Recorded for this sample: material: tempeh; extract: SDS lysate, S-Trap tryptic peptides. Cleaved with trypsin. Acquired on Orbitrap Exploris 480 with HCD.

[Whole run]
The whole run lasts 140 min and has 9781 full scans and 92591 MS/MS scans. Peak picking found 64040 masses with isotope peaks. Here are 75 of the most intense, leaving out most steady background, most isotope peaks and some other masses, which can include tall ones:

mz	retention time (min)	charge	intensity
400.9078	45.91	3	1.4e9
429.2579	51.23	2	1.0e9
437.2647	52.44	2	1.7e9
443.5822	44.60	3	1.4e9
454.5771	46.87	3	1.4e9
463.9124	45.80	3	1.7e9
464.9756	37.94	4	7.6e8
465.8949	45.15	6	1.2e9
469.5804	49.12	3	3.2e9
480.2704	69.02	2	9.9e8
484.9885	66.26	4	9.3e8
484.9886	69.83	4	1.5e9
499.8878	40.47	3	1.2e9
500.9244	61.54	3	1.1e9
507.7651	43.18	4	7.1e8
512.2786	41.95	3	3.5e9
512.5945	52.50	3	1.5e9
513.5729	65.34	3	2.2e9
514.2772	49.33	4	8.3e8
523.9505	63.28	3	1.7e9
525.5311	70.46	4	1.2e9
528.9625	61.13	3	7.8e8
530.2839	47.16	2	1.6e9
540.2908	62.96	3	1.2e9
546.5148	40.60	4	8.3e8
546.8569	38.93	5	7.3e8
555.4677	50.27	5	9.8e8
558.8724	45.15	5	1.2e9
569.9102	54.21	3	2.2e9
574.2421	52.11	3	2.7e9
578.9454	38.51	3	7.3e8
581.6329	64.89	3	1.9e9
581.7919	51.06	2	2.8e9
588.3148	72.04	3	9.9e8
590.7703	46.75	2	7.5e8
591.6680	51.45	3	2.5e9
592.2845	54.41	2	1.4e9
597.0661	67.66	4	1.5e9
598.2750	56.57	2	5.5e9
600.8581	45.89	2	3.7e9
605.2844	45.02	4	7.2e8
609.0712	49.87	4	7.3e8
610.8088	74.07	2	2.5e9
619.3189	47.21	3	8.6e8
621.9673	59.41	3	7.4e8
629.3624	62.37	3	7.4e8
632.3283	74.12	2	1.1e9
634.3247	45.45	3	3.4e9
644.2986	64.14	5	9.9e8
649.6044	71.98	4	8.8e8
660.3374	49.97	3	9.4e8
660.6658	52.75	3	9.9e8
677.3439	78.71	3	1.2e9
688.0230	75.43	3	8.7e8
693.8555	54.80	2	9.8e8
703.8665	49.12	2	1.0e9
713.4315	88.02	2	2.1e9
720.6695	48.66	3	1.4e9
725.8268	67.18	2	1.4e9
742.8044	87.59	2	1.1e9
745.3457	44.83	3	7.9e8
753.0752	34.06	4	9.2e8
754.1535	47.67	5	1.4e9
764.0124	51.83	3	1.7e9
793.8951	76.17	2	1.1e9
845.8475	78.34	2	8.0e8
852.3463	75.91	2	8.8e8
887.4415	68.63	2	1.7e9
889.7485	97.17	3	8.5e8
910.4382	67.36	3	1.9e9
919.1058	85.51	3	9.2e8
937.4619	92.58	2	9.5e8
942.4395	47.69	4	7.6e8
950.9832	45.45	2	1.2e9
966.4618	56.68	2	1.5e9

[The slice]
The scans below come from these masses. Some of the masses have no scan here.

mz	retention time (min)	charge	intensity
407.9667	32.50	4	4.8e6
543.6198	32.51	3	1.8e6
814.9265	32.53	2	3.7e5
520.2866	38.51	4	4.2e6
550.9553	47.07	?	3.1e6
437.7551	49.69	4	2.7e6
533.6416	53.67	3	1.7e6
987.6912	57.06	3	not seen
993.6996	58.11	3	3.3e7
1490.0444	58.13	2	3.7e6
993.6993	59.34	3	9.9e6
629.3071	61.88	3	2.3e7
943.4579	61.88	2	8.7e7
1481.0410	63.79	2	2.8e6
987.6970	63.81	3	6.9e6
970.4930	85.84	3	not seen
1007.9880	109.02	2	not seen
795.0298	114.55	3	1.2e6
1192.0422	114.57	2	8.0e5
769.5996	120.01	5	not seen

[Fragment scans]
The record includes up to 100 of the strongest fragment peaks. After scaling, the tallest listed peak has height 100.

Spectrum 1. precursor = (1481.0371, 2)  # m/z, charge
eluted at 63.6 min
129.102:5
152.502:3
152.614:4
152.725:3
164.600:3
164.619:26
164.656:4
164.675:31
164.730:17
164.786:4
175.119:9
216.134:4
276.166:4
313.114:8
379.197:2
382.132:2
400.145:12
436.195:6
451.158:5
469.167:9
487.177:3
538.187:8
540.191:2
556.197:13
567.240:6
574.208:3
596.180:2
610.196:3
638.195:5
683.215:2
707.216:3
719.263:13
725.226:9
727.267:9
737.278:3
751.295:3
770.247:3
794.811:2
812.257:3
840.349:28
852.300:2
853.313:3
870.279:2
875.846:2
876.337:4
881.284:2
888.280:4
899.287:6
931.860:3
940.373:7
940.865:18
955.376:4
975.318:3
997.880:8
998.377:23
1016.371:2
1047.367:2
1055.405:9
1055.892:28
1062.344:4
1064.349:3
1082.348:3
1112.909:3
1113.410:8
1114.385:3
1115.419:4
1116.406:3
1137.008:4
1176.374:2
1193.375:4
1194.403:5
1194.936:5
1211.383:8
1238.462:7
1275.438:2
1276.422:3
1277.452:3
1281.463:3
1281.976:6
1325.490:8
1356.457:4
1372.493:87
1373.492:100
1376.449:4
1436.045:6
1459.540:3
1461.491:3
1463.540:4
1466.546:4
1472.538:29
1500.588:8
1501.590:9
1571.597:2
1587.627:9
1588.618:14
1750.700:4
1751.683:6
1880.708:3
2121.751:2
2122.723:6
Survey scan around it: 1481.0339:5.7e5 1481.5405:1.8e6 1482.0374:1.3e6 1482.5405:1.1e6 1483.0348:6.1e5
Best match: S[Dehydrated]DQSSSYDDDEYSKPC[Carbamidomethyl]C[Carbamidomethyl]DLC[Carbamidomethyl]MC[Carbamidomethyl]TR
P(correct): 0.55
Close rivals: SD[Dehydrated]QSSSYDDDEYSKPC[Carbamidomethyl]C[Carbamidomethyl]DLC[Carbamidomethyl]MC[Carbamidomethyl]TR, probability 0.25; SDQS[Dehydrated]SSYDDDEYSKPC[Carbamidomethyl]C[Carbamidomethyl]DLC[Carbamidomethyl]MC[Carbamidomethyl]TR, probability 0.10
Positional isomers that this scan does not fully resolve.
Identified fragments (top candidate): 175.119 [y1]; 216.134 [internal SK]; 276.166 [y2]; 313.114 [b3]; 379.197 [internal YSK]; 382.132 [b4-H2O]; 400.145 [b4]; 436.195 [y3]; 469.167 [b5-H2O]; 487.177 [b5]; 556.197 [b6-H2O]; 567.240 [y4]; 574.208 [b6]; 719.263 [b7-H2O]; 727.267 [y5]; 737.278 [b7]; 840.349 [y6]; 852.300 [b8]; 875.846 [y13²⁺]; 931.860 [y14-NH3²⁺]; 940.373 [y14²⁺]; 955.376 [y7]; 997.880 [y15²⁺]; 1055.405 [y16²⁺]; 1064.349 [b10-H2O]; 1082.348 [b10]; 1112.909 [y17²⁺]; 1115.419 [y8]; 1193.375 [b11-H2O]; 1211.383 [b11]; 1275.438 [y9]; 1281.463 [y20²⁺]; 1356.457 [b12-H2O]; 1372.493 [y10]; 1373.492 [y10+i]; 1461.491 [b13]; 1472.538 [parent-NH3²⁺]; 1500.588 [y11]; 1501.590 [y11+i]; 1571.597 [b14-H2O]; 1587.627 [y12]; 1588.618 [y12+i]; 1750.700 [y13]; 2121.751 [b18]

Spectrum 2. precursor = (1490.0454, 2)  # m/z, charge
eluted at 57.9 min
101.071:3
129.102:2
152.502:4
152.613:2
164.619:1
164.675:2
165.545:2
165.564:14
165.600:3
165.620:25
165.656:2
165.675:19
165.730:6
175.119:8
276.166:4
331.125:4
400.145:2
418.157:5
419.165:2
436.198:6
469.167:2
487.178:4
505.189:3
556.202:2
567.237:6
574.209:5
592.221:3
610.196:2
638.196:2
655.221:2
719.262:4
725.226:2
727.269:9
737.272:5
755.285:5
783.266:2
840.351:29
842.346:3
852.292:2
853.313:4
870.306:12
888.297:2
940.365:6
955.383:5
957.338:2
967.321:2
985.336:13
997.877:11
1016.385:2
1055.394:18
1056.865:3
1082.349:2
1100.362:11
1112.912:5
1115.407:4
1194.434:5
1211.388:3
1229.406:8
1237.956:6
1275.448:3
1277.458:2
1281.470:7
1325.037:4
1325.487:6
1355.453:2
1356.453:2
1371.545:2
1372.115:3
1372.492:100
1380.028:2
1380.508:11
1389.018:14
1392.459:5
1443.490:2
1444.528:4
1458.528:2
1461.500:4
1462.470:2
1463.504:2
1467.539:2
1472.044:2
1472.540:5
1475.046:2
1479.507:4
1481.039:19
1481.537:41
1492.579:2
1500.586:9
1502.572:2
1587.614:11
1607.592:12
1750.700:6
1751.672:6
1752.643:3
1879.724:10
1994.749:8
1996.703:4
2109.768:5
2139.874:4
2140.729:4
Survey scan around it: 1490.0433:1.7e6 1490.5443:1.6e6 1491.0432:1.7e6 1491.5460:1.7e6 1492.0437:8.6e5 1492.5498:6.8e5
Best match: SDQSSSYDDDEYSKPC[Carbamidomethyl]C[Carbamidomethyl]DLC[Carbamidomethyl]MC[Carbamidomethyl]TR
P(correct): 0.99
Identified fragments: 101.071 [Q immonium]; 175.119 [y1]; 276.166 [y2]; 331.125 [b3]; 400.145 [b4-H2O]; 418.157 [b4]; 419.165 [y3-NH3]; 436.198 [y3]; 487.178 [b5-H2O]; 505.189 [b5]; 567.237 [y4]; 574.209 [b6-H2O]; 592.221 [b6]; 727.269 [y5]; 737.272 [b7-H2O]; 755.285 [b7]; 840.351 [y6]; 852.292 [b8-H2O]; 870.306 [b8]; 940.365 [y14²⁺]; 955.383 [y7]; 957.338 [a9]; 967.321 [b9-H2O]; 985.336 [b9]; 997.877 [y15²⁺]; 1055.394 [y16²⁺]; 1082.349 [b10-H2O]; 1100.362 [b10]; 1112.912 [y17²⁺]; 1115.407 [y8]; 1194.434 [y18²⁺]; 1211.388 [b11-H2O]; 1229.406 [b11]; 1237.956 [y19²⁺]; 1275.448 [y9]; 1281.470 [y20²⁺]; 1355.453 [y10-NH3]; 1356.453 [y10-NH3+i]; 1372.492 [y10]; 1380.508 [y22-NH3²⁺]; 1389.018 [y22²⁺]; 1392.459 [b12]; 1461.500 [b13-H2O]; 1462.470 [b13-NH3]; 1479.507 [b13]; 1481.039 [parent-H2O²⁺]; 1481.537 [parent-NH3²⁺]; 1500.586 [y11]; 1587.614 [y12]; 1607.592 [b14]; 1879.724 [y14]; 1994.749 [y15]; 2109.768 [y16]

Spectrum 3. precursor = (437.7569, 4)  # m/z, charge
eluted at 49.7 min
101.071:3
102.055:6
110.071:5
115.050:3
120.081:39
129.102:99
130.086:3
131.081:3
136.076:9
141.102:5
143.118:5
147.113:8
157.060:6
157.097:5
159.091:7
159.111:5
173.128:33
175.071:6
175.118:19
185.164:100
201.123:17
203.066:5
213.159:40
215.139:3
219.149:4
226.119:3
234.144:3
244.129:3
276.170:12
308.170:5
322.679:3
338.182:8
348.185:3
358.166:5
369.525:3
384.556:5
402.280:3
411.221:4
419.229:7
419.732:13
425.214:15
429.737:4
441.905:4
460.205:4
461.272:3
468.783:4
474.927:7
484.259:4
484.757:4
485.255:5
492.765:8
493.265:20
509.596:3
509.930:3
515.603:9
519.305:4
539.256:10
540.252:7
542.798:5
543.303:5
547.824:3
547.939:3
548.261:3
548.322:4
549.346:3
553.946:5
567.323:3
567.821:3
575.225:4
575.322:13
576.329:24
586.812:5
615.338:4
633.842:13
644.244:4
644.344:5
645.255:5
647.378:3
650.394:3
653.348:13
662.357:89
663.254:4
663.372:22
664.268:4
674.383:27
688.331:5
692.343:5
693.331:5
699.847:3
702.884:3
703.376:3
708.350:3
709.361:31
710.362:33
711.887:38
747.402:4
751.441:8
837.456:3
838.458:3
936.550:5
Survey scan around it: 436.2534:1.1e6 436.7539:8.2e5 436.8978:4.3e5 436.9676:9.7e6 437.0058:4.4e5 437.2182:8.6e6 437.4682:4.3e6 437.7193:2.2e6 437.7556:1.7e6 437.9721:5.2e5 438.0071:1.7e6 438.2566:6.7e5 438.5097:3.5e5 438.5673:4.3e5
Best match: LVIVGDGGTGKTTFVKR
P(correct): 0.99
Identified fragments: 115.050 [internal GG]; 120.081 [F immonium]; 129.102 [internal VG-CO]; 157.097 [internal VG]; 175.118 [y1]; 185.164 [a2]; 213.159 [b2]; 384.556 [y11³⁺]; 402.280 [y3]; 441.905 [y13³⁺]; 468.783 [y8²⁺]; 474.927 [y14³⁺]; 519.305 [y9²⁺]; 547.824 [y10²⁺]; 548.322 [y10²⁺+i]; 549.346 [y4]; 567.323 [y11-H2O²⁺]; 567.821 [y11-NH3²⁺]; 576.329 [y11²⁺]; 633.842 [y12²⁺]; 650.394 [y5]; 653.348 [y13-H2O²⁺]; 662.357 [y13²⁺]; 702.884 [y14-H2O²⁺]; 703.376 [y14-NH3²⁺]; 711.887 [y14²⁺]; 751.441 [y6]; 936.550 [y8]

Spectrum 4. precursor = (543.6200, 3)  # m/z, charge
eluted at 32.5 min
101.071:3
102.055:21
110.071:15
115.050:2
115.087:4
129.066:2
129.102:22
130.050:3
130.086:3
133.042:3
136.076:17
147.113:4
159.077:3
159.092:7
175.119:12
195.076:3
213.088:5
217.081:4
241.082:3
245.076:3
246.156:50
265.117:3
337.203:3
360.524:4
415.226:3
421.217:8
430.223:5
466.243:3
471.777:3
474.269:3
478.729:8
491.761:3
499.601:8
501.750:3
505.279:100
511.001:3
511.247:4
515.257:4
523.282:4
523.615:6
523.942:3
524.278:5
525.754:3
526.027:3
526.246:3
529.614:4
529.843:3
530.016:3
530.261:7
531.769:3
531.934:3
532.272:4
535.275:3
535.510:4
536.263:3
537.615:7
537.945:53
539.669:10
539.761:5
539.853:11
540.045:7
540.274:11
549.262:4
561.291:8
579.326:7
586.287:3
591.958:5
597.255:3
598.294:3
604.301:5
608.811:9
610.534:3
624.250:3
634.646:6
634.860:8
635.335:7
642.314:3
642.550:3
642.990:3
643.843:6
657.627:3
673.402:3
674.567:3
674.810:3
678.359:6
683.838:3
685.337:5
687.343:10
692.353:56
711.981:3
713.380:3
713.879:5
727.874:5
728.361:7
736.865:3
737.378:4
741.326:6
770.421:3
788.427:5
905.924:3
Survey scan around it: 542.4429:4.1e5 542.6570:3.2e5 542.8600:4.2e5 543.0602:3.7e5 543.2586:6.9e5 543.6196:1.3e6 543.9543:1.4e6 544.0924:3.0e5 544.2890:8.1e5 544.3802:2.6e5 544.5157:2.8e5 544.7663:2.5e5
Best match: DAREAAARDAKVEAR
P(correct): 0.98
Identified fragments: 102.055 [E immonium]; 159.077 [a2]; 175.119 [y1]; 246.156 [y2]; 337.203 [y6²⁺]; 421.217 [b8²⁺]; 474.269 [y4]; 478.729 [b9²⁺]; 505.279 [y14³⁺]; 537.615 [parent-H2O³⁺]; 537.945 [parent-NH3³⁺]; 579.326 [y11²⁺]; 597.255 [b6-NH3]; 635.335 [y12-NH3²⁺]; 643.843 [y12²⁺]; 673.402 [y6]; 683.838 [b13-NH3²⁺]; 685.337 [b7]; 692.353 [b13²⁺]; 713.380 [y13-NH3²⁺]; 713.879 [y13-NH3²⁺+i]; 727.874 [b14²⁺]; 770.421 [y7-H2O]; 788.427 [y7]

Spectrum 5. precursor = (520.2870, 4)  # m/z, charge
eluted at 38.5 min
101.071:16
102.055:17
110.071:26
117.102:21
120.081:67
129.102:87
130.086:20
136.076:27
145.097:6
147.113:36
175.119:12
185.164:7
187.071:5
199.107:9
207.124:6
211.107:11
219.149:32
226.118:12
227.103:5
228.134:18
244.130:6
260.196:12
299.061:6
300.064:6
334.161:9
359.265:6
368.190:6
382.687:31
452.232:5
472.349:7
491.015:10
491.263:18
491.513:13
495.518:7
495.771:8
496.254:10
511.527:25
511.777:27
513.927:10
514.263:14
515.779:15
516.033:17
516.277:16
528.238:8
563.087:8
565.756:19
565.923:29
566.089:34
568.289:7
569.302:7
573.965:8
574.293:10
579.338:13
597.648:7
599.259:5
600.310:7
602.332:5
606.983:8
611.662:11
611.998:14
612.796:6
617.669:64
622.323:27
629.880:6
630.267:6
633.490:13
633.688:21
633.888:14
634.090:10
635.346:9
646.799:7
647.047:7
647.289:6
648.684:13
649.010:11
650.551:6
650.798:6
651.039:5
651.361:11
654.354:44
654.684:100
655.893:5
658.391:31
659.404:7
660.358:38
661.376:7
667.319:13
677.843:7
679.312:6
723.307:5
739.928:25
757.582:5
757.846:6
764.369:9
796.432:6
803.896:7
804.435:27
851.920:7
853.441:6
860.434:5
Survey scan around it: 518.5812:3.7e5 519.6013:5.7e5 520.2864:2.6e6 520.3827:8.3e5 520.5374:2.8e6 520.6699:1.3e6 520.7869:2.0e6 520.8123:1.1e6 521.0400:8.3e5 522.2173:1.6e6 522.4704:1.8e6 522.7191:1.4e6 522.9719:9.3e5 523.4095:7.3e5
Best match: VQDKEYGTGRGTGEKLVIK
P(correct): 0.99
Identified fragments: 101.071 [Q immonium]; 102.055 [E immonium]; 129.102 [y1-H2O]; 130.086 [y1-NH3]; 136.076 [Y immonium]; 147.113 [y1]; 211.107 [b2-NH3]; 228.134 [b2]; 260.196 [y2]; 359.265 [y3]; 472.349 [y4]; 495.518 [y18⁴⁺]; 495.771 [y18⁴⁺+i]; 515.779 [parent-H2O⁴⁺]; 516.033 [parent-NH3⁴⁺]; 573.965 [b16³⁺]; 579.338 [y16³⁺]; 600.310 [b5]; 606.983 [b17³⁺]; 617.669 [y17³⁺]; 629.880 [y12²⁺]; 658.391 [y13²⁺]; 660.358 [y18³⁺]; 739.928 [y14²⁺]; 803.896 [b15²⁺]; 804.435 [y15²⁺]; 851.920 [b16-NH3²⁺]; 860.434 [b16²⁺]

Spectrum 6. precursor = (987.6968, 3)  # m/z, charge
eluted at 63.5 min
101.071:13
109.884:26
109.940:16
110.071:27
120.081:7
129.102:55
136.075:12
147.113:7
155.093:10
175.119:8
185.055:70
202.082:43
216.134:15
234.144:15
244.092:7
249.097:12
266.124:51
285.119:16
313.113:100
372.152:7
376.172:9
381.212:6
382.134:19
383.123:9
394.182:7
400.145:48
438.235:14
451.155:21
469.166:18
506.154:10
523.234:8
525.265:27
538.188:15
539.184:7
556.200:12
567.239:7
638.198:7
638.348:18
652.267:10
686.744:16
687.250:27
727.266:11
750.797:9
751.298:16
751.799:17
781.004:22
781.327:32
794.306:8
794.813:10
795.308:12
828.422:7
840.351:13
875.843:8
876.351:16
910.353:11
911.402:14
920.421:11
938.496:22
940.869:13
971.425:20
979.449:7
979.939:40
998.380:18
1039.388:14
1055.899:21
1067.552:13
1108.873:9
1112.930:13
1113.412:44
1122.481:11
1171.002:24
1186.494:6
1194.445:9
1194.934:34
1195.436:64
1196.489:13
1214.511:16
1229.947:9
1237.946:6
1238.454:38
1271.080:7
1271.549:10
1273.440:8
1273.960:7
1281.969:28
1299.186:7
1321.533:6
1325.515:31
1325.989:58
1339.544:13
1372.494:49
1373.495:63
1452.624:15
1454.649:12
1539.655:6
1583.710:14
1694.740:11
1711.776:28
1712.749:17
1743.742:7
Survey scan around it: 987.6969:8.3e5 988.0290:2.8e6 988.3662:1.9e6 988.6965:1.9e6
Relative to scan 2, this peptide measures about 18.01 Da lighter. Recurring here: scan 2's y1, y4, y5, y6, y10, y18²⁺ and y19²⁺. Shifted by that mass: that scan's b3 to 313.113, b4 to 400.145.
Best match: S[Dehydrated]DQSSSYDDDEYSKPC[Carbamidomethyl]C[Carbamidomethyl]DLC[Carbamidomethyl]MC[Carbamidomethyl]TR
P(correct): 0.60
Close rivals: SD[Dehydrated]QSSSYDDDEYSKPC[Carbamidomethyl]C[Carbamidomethyl]DLC[Carbamidomethyl]MC[Carbamidomethyl]TR, probability 0.25; something unlisted, probability 0.15
Positional isomers that this scan does not fully resolve.
Identified fragments (top candidate): 101.071 [Q immonium]; 136.075 [Y immonium]; 175.119 [y1]; 185.055 [b2]; 285.119 [a3]; 313.113 [b3]; 372.152 [a4]; 382.134 [b4-H2O]; 383.123 [b4-NH3]; 400.145 [b4]; 469.166 [b5-H2O]; 556.200 [b6-H2O]; 567.239 [y4]; 686.744 [y10²⁺]; 687.250 [y10²⁺+i]; 727.266 [y5]; 750.797 [y11²⁺]; 751.298 [y11²⁺+i]; 751.799 [y11²⁺+2i]; 794.306 [y12²⁺]; 794.813 [y12²⁺+i]; 795.308 [y12²⁺+2i]; 840.351 [y6]; 875.843 [y13²⁺]; 876.351 [y13²⁺+i]; 1194.445 [y18²⁺]; 1237.946 [y19²⁺]; 1372.494 [y10]; 1373.495 [y10+i]

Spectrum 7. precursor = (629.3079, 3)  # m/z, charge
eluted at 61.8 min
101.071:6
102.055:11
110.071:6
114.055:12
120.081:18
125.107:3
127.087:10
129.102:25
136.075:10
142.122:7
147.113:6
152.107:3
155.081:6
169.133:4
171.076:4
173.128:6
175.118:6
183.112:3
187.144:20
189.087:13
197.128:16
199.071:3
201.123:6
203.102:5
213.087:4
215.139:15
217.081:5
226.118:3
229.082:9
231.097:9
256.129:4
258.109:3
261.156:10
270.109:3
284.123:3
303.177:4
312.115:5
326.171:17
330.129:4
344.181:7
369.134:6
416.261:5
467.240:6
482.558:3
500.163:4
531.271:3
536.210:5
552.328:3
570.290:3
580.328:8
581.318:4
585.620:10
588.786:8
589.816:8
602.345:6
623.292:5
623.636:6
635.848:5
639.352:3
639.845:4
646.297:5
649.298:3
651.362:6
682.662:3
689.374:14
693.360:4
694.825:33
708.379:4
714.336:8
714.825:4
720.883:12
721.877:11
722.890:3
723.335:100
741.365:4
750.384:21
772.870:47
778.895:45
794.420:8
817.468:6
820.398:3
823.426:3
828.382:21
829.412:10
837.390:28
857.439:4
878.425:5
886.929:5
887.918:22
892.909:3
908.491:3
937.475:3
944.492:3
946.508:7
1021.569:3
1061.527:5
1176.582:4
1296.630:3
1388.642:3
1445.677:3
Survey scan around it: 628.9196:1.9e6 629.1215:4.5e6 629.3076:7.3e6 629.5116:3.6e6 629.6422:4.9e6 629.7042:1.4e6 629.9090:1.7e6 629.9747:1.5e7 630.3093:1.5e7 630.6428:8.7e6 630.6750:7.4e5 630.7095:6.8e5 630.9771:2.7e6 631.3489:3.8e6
Best match: [Acetyl]-ADTGGGDAVRPVVIC[Carbamidomethyl]DNK
P(correct): 0.99
Identified fragments: 114.055 [b1]; 129.102 [y1-H2O]; 147.113 [y1]; 229.082 [b2]; 261.156 [y2]; 312.115 [b3-H2O]; 330.129 [b3]; 369.134 [b4-H2O]; 536.210 [y4]; 623.636 [parent-NH3³⁺]; 635.848 [y11²⁺]; 649.298 [y5]; 693.360 [y12²⁺]; 721.877 [y13²⁺]; 750.384 [y14²⁺]; 778.895 [y15²⁺]; 829.412 [y16²⁺]; 878.425 [y17-NH3²⁺]; 886.929 [y17²⁺]; 944.492 [y8]
Likely co-fragmented peptide: LTEVGPDDDEKSWLQR, 3+, precursor 629.97. Ions: 175.118 [y1]; 215.139 [b2]; 303.177 [y2]; 344.181 [b3]; 416.261 [y3]; 602.345 [y4]; 689.374 [y5]; 817.468 [y6]; 946.508 [y7]; 1388.642 [y11]

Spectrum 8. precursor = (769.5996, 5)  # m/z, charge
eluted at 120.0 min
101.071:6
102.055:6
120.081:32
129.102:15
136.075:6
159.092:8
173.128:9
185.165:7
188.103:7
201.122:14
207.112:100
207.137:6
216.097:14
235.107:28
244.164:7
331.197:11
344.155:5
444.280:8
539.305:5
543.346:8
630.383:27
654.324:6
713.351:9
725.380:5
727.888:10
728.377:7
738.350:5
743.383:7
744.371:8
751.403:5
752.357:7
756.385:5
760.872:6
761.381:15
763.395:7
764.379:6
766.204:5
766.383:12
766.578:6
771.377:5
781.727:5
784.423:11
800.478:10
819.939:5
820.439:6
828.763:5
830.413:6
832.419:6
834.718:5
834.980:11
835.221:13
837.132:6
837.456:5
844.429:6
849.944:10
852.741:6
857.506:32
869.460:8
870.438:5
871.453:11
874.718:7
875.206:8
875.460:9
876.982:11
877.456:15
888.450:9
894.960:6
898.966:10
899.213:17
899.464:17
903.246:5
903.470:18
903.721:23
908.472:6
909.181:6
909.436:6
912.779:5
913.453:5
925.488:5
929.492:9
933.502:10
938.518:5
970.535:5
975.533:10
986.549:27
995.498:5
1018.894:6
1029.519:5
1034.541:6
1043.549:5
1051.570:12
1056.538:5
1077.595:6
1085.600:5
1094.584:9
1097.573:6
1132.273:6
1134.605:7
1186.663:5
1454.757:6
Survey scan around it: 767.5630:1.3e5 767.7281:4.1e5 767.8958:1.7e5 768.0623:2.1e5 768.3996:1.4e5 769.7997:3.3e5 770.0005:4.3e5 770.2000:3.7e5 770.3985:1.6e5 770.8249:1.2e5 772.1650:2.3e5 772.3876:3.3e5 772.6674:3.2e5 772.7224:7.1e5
Best match: no reliable match

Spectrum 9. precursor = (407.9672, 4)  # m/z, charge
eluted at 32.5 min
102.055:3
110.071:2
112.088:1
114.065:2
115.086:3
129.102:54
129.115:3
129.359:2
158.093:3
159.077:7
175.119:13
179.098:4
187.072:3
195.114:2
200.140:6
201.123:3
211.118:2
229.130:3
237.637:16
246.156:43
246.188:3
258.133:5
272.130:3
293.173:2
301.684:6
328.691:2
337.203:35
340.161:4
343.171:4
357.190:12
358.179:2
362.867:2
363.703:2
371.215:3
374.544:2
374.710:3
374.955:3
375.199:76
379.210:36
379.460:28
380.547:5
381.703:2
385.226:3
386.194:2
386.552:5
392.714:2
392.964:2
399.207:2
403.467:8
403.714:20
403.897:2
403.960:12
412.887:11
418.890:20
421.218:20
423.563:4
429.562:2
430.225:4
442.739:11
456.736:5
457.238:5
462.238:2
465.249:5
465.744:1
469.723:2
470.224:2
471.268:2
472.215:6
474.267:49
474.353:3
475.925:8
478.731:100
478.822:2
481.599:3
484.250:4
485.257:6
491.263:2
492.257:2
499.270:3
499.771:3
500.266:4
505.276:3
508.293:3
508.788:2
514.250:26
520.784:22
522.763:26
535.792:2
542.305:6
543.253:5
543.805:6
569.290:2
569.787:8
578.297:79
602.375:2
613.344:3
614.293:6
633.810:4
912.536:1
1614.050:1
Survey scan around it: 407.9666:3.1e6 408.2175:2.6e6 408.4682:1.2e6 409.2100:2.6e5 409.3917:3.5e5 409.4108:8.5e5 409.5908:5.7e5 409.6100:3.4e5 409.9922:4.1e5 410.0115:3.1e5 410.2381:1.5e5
Same neutral mass as scan 4, at another charge and at about the same time. Recurring here: scan 4's b8²⁺, b9²⁺, y1, y2, y4, y6²⁺ and y14³⁺.
Best match: DAREAAARDAKVEAR
P(correct): 0.99
Identified fragments: 102.055 [E immonium]; 112.088 [R-NH3 immonium]; 129.115 [R immonium]; 158.093 [y1-NH3]; 159.077 [a2]; 175.119 [y1]; 179.098 [y3-H2O²⁺]; 187.072 [b2]; 200.140 [internal AK]; 229.130 [y2-NH3]; 237.637 [y4²⁺]; 246.156 [y2]; 272.130 [b5²⁺]; 293.173 [y5-NH3²⁺]; 301.684 [y5²⁺]; 328.691 [y6-NH3²⁺]; 337.203 [y6²⁺]; 343.171 [b3]; 357.190 [y3-H2O]; 375.199 [y3]; 379.210 [y14⁴⁺]; 379.460 [y14⁴⁺+i]; 386.552 [y11³⁺]; 403.467 [parent-H2O⁴⁺]; 403.714 [parent-NH3⁴⁺]; 418.890 [b12³⁺]; 421.218 [b8²⁺]; 429.562 [y12³⁺]; 457.238 [y4-NH3]; 469.723 [b9-H2O²⁺]; 471.268 [internal RDAK]; 472.215 [b4]; 474.267 [y4]; 478.731 [b9²⁺]; 481.599 [y13³⁺]; 499.771 [y9-NH3²⁺]; 505.276 [y14³⁺]; 514.250 [b10²⁺]; 543.253 [b5]; 543.805 [y10²⁺]; 569.290 [b11-H2O²⁺]; 569.787 [b11-NH3²⁺]; 578.297 [b11²⁺]; 614.293 [b6]

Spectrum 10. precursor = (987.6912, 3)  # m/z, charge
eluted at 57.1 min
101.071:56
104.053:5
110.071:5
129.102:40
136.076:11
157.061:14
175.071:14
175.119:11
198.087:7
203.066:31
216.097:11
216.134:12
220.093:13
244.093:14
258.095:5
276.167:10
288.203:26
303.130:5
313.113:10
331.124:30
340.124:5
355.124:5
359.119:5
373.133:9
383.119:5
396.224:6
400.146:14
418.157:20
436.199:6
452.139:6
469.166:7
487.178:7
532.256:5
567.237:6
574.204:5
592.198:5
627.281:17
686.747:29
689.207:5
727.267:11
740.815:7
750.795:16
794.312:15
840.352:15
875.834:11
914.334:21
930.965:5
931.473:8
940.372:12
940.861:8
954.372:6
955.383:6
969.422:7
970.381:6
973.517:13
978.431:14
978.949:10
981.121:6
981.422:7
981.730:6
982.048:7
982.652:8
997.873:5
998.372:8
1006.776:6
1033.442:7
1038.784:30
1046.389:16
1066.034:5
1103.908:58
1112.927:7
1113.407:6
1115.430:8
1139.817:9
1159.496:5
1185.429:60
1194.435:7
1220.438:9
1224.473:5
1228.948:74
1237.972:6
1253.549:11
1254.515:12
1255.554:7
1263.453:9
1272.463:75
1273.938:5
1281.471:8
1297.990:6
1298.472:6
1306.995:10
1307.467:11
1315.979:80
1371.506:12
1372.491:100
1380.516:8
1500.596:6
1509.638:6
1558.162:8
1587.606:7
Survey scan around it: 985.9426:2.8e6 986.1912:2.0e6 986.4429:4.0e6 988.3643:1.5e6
Against scan 2, the neutral mass is about 18.02 Da lighter. Recurring here: that scan's y5, y6, y7, y10, y11, y12, y14²⁺ and y15²⁺. Moved by the same mass, divided by the ion's charge: that scan's y16²⁺ to 1046.389, y17²⁺ to 1103.908, y18²⁺ to 1185.429, y19²⁺ to 1228.948, y20²⁺ to 1272.463.
Best match: SDQSSSYDD[Dehydrated]DEYSKPC[Carbamidomethyl]C[Carbamidomethyl]DLC[Carbamidomethyl]MC[Carbamidomethyl]TR
P(correct): 0.70
Close rivals: SDQSSSYDDD[Dehydrated]EYSKPC[Carbamidomethyl]C[Carbamidomethyl]DLC[Carbamidomethyl]MC[Carbamidomethyl]TR, probability 0.10; something unlisted, probability 0.20
Positional isomers that this scan does not fully resolve.
Identified fragments (top candidate): 101.071 [Q immonium]; 104.053 [M immonium]; 136.076 [Y immonium]; 175.071 [a2]; 175.119 [y1]; 198.087 [internal QS-H2O]; 203.066 [b2]; 216.097 [internal QS]; 216.134 [internal SK]; 244.093 [internal DQ]; 276.167 [y2]; 303.130 [a3]; 313.113 [b3-H2O]; 331.124 [b3]; 400.146 [b4-H2O]; 418.157 [b4]; 436.199 [y3]; 487.178 [b5-H2O]; 567.237 [y4]; 574.204 [b6-H2O]; 686.747 [y10²⁺]; 727.267 [y5]; 750.795 [y11²⁺]; 794.312 [y12²⁺]; 840.352 [y6]; 875.834 [y13²⁺]; 940.372 [y14²⁺]; 955.383 [y7]; 997.873 [y15²⁺]; 998.372 [y15²⁺+i]; 1046.389 [y16²⁺]; 1103.908 [y17²⁺]; 1185.429 [y18²⁺]; 1220.438 [y19-NH3²⁺]; 1228.948 [y19²⁺]; 1263.453 [b21²⁺]; 1272.463 [y20²⁺]; 1307.467 [y21-NH3²⁺]; 1315.979 [y21²⁺]; 1371.506 [y22-NH3²⁺]; 1372.491 [y10]; 1500.596 [y11]; 1587.606 [y12]

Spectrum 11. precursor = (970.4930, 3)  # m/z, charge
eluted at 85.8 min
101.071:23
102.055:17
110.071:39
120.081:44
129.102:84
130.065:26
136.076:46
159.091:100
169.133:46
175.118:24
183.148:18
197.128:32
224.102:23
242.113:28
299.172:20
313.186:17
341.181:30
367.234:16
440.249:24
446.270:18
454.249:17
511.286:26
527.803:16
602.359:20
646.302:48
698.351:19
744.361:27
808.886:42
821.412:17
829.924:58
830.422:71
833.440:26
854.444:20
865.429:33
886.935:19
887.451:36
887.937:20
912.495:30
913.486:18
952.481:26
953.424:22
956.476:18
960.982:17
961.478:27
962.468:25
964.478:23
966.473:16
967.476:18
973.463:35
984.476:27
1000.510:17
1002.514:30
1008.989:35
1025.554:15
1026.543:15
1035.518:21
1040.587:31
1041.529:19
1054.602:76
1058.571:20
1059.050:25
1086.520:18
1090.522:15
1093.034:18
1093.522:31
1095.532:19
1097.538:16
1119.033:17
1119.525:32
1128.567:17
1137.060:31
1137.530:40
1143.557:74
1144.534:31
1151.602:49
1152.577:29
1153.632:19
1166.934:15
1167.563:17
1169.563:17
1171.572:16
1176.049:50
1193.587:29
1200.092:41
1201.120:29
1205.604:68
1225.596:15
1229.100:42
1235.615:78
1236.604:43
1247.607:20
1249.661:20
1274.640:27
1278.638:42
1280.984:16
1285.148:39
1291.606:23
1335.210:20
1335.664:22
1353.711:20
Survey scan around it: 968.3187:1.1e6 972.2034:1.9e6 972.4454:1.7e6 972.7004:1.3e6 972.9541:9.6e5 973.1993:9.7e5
Best match: GSPVVAITDDGETWQAEVPEIQGNKLR
P(correct): 0.90
Identified fragments: 101.071 [Q immonium]; 102.055 [E immonium]; 159.091 [W immonium]; 175.118 [y1]; 224.102 [b3-H2O]; 242.113 [b3]; 299.172 [internal IQG]; 313.186 [a4]; 341.181 [b4]; 367.234 [internal PVVA]; 440.249 [b5]; 511.286 [b6]; 527.803 [y9²⁺]; 964.478 [parent-H2O³⁺]; 1035.518 [y18²⁺]; 1054.602 [y9]; 1093.034 [y19²⁺]; 1143.557 [y20²⁺]; 1200.092 [y21²⁺]; 1235.615 [y22²⁺]; 1285.148 [y23²⁺]

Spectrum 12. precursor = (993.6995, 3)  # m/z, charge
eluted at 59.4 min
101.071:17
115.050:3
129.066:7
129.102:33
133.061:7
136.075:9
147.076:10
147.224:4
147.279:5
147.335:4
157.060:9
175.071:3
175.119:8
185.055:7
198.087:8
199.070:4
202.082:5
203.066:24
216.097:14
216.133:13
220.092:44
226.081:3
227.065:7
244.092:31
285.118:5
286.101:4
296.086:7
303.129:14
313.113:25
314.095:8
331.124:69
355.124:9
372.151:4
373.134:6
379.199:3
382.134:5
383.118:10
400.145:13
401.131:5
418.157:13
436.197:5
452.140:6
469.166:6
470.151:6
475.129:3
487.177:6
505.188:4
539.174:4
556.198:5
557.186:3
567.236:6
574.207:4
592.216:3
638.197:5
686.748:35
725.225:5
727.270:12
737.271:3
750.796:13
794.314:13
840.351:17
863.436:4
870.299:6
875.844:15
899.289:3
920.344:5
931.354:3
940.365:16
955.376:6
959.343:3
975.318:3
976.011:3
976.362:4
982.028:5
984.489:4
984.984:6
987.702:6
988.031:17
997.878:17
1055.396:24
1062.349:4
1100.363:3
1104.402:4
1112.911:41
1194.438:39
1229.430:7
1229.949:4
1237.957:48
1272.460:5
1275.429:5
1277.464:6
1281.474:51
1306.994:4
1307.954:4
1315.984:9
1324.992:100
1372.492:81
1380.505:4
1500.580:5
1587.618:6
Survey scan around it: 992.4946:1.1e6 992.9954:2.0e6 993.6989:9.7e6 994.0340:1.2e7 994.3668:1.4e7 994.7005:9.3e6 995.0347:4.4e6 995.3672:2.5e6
The same neutral mass as scan 2, at another charge, but 2 min later. Shared peaks include scan 2's y12, y14²⁺, y15²⁺, y16²⁺, y17²⁺, y18²⁺, y19²⁺ and y20²⁺.
Best match: SDQSSSYDDDEYSKPC[Carbamidomethyl]C[Carbamidomethyl]DLC[Carbamidomethyl]MC[Carbamidomethyl]TR
P(correct): 0.99
Identified fragments: 101.071 [Q immonium]; 136.075 [Y immonium]; 175.071 [a2]; 175.119 [y1]; 185.055 [b2-H2O]; 198.087 [internal QS-H2O]; 203.066 [b2]; 216.097 [internal QS]; 216.133 [internal SK]; 244.092 [internal DQ]; 303.129 [a3]; 313.113 [b3-H2O]; 314.095 [b3-NH3]; 331.124 [b3]; 379.199 [internal YSK]; 400.145 [b4-H2O]; 401.131 [b4-NH3]; 418.157 [b4]; 436.197 [y3]; 475.129 [internal DDDE]; 487.177 [b5-H2O]; 505.188 [b5]; 567.236 [y4]; 574.207 [b6-H2O]; 592.216 [b6]; 686.748 [y10²⁺]; 727.270 [y5]; 737.271 [b7-H2O]; 750.796 [y11²⁺]; 794.314 [y12²⁺]; 840.351 [y6]; 875.844 [y13²⁺]; 931.354 [y14-H2O²⁺]; 940.365 [y14²⁺]; 955.376 [y7]; 987.702 [parent-H2O³⁺]; 988.031 [parent-NH3³⁺]; 997.878 [y15²⁺]; 1055.396 [y16²⁺]; 1100.363 [b10]; 1104.402 [y17-NH3²⁺]; 1112.911 [y17²⁺]; 1194.438 [y18²⁺]; 1237.957 [y19²⁺]; 1272.460 [b21²⁺]; 1275.429 [y9]; 1281.474 [y20²⁺]; 1315.984 [y21-H2O²⁺]; 1324.992 [y21²⁺]; 1372.492 [y10]; 1380.505 [y22-NH3²⁺]; 1500.580 [y11]; 1587.618 [y12]

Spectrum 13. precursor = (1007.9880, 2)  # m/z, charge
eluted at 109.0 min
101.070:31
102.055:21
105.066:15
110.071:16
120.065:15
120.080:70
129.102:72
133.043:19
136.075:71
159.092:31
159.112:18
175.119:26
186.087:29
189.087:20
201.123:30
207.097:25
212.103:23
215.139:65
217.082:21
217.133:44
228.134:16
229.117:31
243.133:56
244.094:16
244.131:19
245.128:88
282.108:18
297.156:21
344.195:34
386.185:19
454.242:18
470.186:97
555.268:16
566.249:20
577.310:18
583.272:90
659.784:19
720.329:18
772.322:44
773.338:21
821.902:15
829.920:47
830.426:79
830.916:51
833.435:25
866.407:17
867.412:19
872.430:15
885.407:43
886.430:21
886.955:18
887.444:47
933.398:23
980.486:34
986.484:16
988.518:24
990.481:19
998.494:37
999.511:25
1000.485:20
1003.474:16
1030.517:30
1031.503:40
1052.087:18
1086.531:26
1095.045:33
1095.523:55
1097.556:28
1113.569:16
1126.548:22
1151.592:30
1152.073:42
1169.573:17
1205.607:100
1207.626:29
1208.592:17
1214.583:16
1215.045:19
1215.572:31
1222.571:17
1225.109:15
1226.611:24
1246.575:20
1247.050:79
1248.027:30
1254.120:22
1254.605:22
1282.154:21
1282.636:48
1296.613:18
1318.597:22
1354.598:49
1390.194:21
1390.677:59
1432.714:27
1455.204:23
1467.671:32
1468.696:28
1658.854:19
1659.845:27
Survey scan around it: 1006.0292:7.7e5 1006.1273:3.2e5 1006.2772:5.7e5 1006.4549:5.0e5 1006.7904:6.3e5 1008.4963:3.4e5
Best match: NPEEIPWGSTGADIIVEST
P(correct): 0.85
Close rivals: something unlisted, probability 0.15
Identified fragments: 102.055 [y1-H2O]; 120.065 [y1]; 159.092 [W immonium]; 189.087 [y2-H2O]; 207.097 [y2]; 212.103 [b2]; 470.186 [b4]; 566.249 [b5-NH3]; 583.272 [b5]; 866.407 [b7]; 867.412 [b7+i]; 1354.598 [b13]; 1432.714 [y14]; 1467.671 [b14]

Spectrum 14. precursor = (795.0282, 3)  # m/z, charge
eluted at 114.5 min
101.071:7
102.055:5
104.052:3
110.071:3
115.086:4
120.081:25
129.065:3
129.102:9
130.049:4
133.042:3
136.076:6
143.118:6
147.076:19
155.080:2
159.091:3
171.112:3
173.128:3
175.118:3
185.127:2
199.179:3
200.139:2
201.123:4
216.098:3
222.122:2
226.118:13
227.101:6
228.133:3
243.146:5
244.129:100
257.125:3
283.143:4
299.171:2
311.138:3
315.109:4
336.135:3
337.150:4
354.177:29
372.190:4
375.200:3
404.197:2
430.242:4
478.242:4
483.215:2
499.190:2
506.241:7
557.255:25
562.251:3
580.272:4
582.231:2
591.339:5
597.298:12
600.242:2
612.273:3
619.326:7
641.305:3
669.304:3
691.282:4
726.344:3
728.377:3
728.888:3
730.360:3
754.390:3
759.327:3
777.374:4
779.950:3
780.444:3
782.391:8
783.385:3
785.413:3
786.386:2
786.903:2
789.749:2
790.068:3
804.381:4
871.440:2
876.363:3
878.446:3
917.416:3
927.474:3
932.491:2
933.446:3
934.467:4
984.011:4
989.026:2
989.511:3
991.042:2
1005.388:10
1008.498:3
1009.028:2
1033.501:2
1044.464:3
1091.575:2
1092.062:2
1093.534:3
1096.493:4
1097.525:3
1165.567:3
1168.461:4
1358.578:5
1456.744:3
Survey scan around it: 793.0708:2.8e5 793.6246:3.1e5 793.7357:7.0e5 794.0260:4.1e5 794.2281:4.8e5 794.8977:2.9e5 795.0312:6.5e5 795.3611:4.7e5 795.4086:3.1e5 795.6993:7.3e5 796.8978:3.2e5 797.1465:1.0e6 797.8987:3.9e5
Best match: GIFGMIYPGC[Carbamidomethyl]PSTFEEPQQPQ
P(correct): 0.99
Identified fragments: 101.071 [Q immonium]; 102.055 [E immonium]; 104.052 [M immonium]; 120.081 [F immonium]; 129.065 [y1-H2O]; 130.049 [y1-NH3]; 133.042 [C(cam) immonium]; 136.076 [Y immonium]; 143.118 [a2]; 147.076 [y1]; 155.080 [internal PG]; 171.112 [b2]; 226.118 [y2-H2O]; 227.101 [y2-NH3]; 244.129 [y2]; 257.125 [internal QQ]; 315.109 [internal PGC[Carbamidomethyl]]; 336.135 [internal FGM]; 354.177 [y3-H2O]; 372.190 [y3]; 375.200 [b4]; 483.215 [y4-NH3]; 506.241 [b5]; 562.251 [internal PSTFE]; 580.272 [y5-NH3]; 597.298 [y5]; 600.242 [internal PGC[Carbamidomethyl]PST]; 619.326 [b6]; 726.344 [y6]; 754.390 [a7]; 782.391 [b7]; 1096.493 [b10]

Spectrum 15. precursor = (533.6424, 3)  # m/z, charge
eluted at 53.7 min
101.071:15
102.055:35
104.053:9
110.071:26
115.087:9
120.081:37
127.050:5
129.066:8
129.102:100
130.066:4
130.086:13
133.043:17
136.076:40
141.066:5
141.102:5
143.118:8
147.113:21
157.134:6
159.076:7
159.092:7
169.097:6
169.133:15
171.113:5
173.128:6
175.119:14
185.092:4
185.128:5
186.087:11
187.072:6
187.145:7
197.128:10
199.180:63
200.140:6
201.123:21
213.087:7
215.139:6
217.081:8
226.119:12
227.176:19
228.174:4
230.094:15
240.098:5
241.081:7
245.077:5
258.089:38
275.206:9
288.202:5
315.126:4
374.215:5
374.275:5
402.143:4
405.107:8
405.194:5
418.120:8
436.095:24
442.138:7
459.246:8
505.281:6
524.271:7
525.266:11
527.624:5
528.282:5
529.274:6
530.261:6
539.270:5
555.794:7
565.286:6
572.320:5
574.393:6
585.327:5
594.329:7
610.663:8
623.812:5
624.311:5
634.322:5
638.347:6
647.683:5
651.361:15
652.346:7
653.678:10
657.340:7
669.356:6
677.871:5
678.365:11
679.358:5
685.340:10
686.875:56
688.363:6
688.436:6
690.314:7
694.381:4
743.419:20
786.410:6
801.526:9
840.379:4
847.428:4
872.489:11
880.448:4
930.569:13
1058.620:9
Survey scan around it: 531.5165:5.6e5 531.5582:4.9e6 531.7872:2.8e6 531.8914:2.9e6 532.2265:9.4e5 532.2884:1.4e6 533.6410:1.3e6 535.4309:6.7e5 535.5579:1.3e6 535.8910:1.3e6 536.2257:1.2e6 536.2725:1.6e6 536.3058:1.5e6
Best match: LLANEQELNTVVKK
P(correct): 0.99
Identified fragments: 101.071 [Q immonium]; 102.055 [E immonium]; 129.102 [y1-H2O]; 130.086 [y1-NH3]; 147.113 [y1]; 199.180 [a2]; 227.176 [b2]; 275.206 [y2]; 374.275 [y3]; 524.271 [b5-NH3]; 574.393 [y5]; 585.327 [y10-H2O²⁺]; 594.329 [y10²⁺]; 651.361 [y11²⁺]; 669.356 [b6]; 677.871 [y12-H2O²⁺]; 678.365 [y12-NH3²⁺]; 686.875 [y12²⁺]; 688.436 [y6]; 743.419 [y13²⁺]; 801.526 [y7]; 930.569 [y8]; 1058.620 [y9]

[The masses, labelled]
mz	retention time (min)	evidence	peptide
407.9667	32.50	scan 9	DAREAAARDAKVEAR
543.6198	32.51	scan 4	DAREAAARDAKVEAR
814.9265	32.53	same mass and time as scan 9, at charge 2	DAREAAARDAKVEAR
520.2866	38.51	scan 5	VQDKEYGTGRGTGEKLVIK
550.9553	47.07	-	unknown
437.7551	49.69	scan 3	LVIVGDGGTGKTTFVKR
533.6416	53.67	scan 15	LLANEQELNTVVKK
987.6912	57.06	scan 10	SDQSSSYDD[Dehydrated]DEYSKPC[Carbamidomethyl]C[Carbamidomethyl]DLC[Carbamidomethyl]MC[Carbamidomethyl]TR (site uncertain)
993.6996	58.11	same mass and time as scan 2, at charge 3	SDQSSSYDDDEYSKPC[Carbamidomethyl]C[Carbamidomethyl]DLC[Carbamidomethyl]MC[Carbamidomethyl]TR
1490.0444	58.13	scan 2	SDQSSSYDDDEYSKPC[Carbamidomethyl]C[Carbamidomethyl]DLC[Carbamidomethyl]MC[Carbamidomethyl]TR
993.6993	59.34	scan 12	SDQSSSYDDDEYSKPC[Carbamidomethyl]C[Carbamidomethyl]DLC[Carbamidomethyl]MC[Carbamidomethyl]TR
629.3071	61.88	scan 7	[Acetyl]-ADTGGGDAVRPVVIC[Carbamidomethyl]DNK
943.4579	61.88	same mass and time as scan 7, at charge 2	[Acetyl]-ADTGGGDAVRPVVIC[Carbamidomethyl]DNK
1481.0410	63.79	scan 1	S[Dehydrated]DQSSSYDDDEYSKPC[Carbamidomethyl]C[Carbamidomethyl]DLC[Carbamidomethyl]MC[Carbamidomethyl]TR (site uncertain)
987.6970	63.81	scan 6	S[Dehydrated]DQSSSYDDDEYSKPC[Carbamidomethyl]C[Carbamidomethyl]DLC[Carbamidomethyl]MC[Carbamidomethyl]TR (site uncertain)
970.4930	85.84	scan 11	GSPVVAITDDGETWQAEVPEIQGNKLR
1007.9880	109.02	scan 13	NPEEIPWGSTGADIIVEST
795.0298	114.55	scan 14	GIFGMIYPGC[Carbamidomethyl]PSTFEEPQQPQ
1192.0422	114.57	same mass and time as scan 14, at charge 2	GIFGMIYPGC[Carbamidomethyl]PSTFEEPQQPQ
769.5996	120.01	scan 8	unknown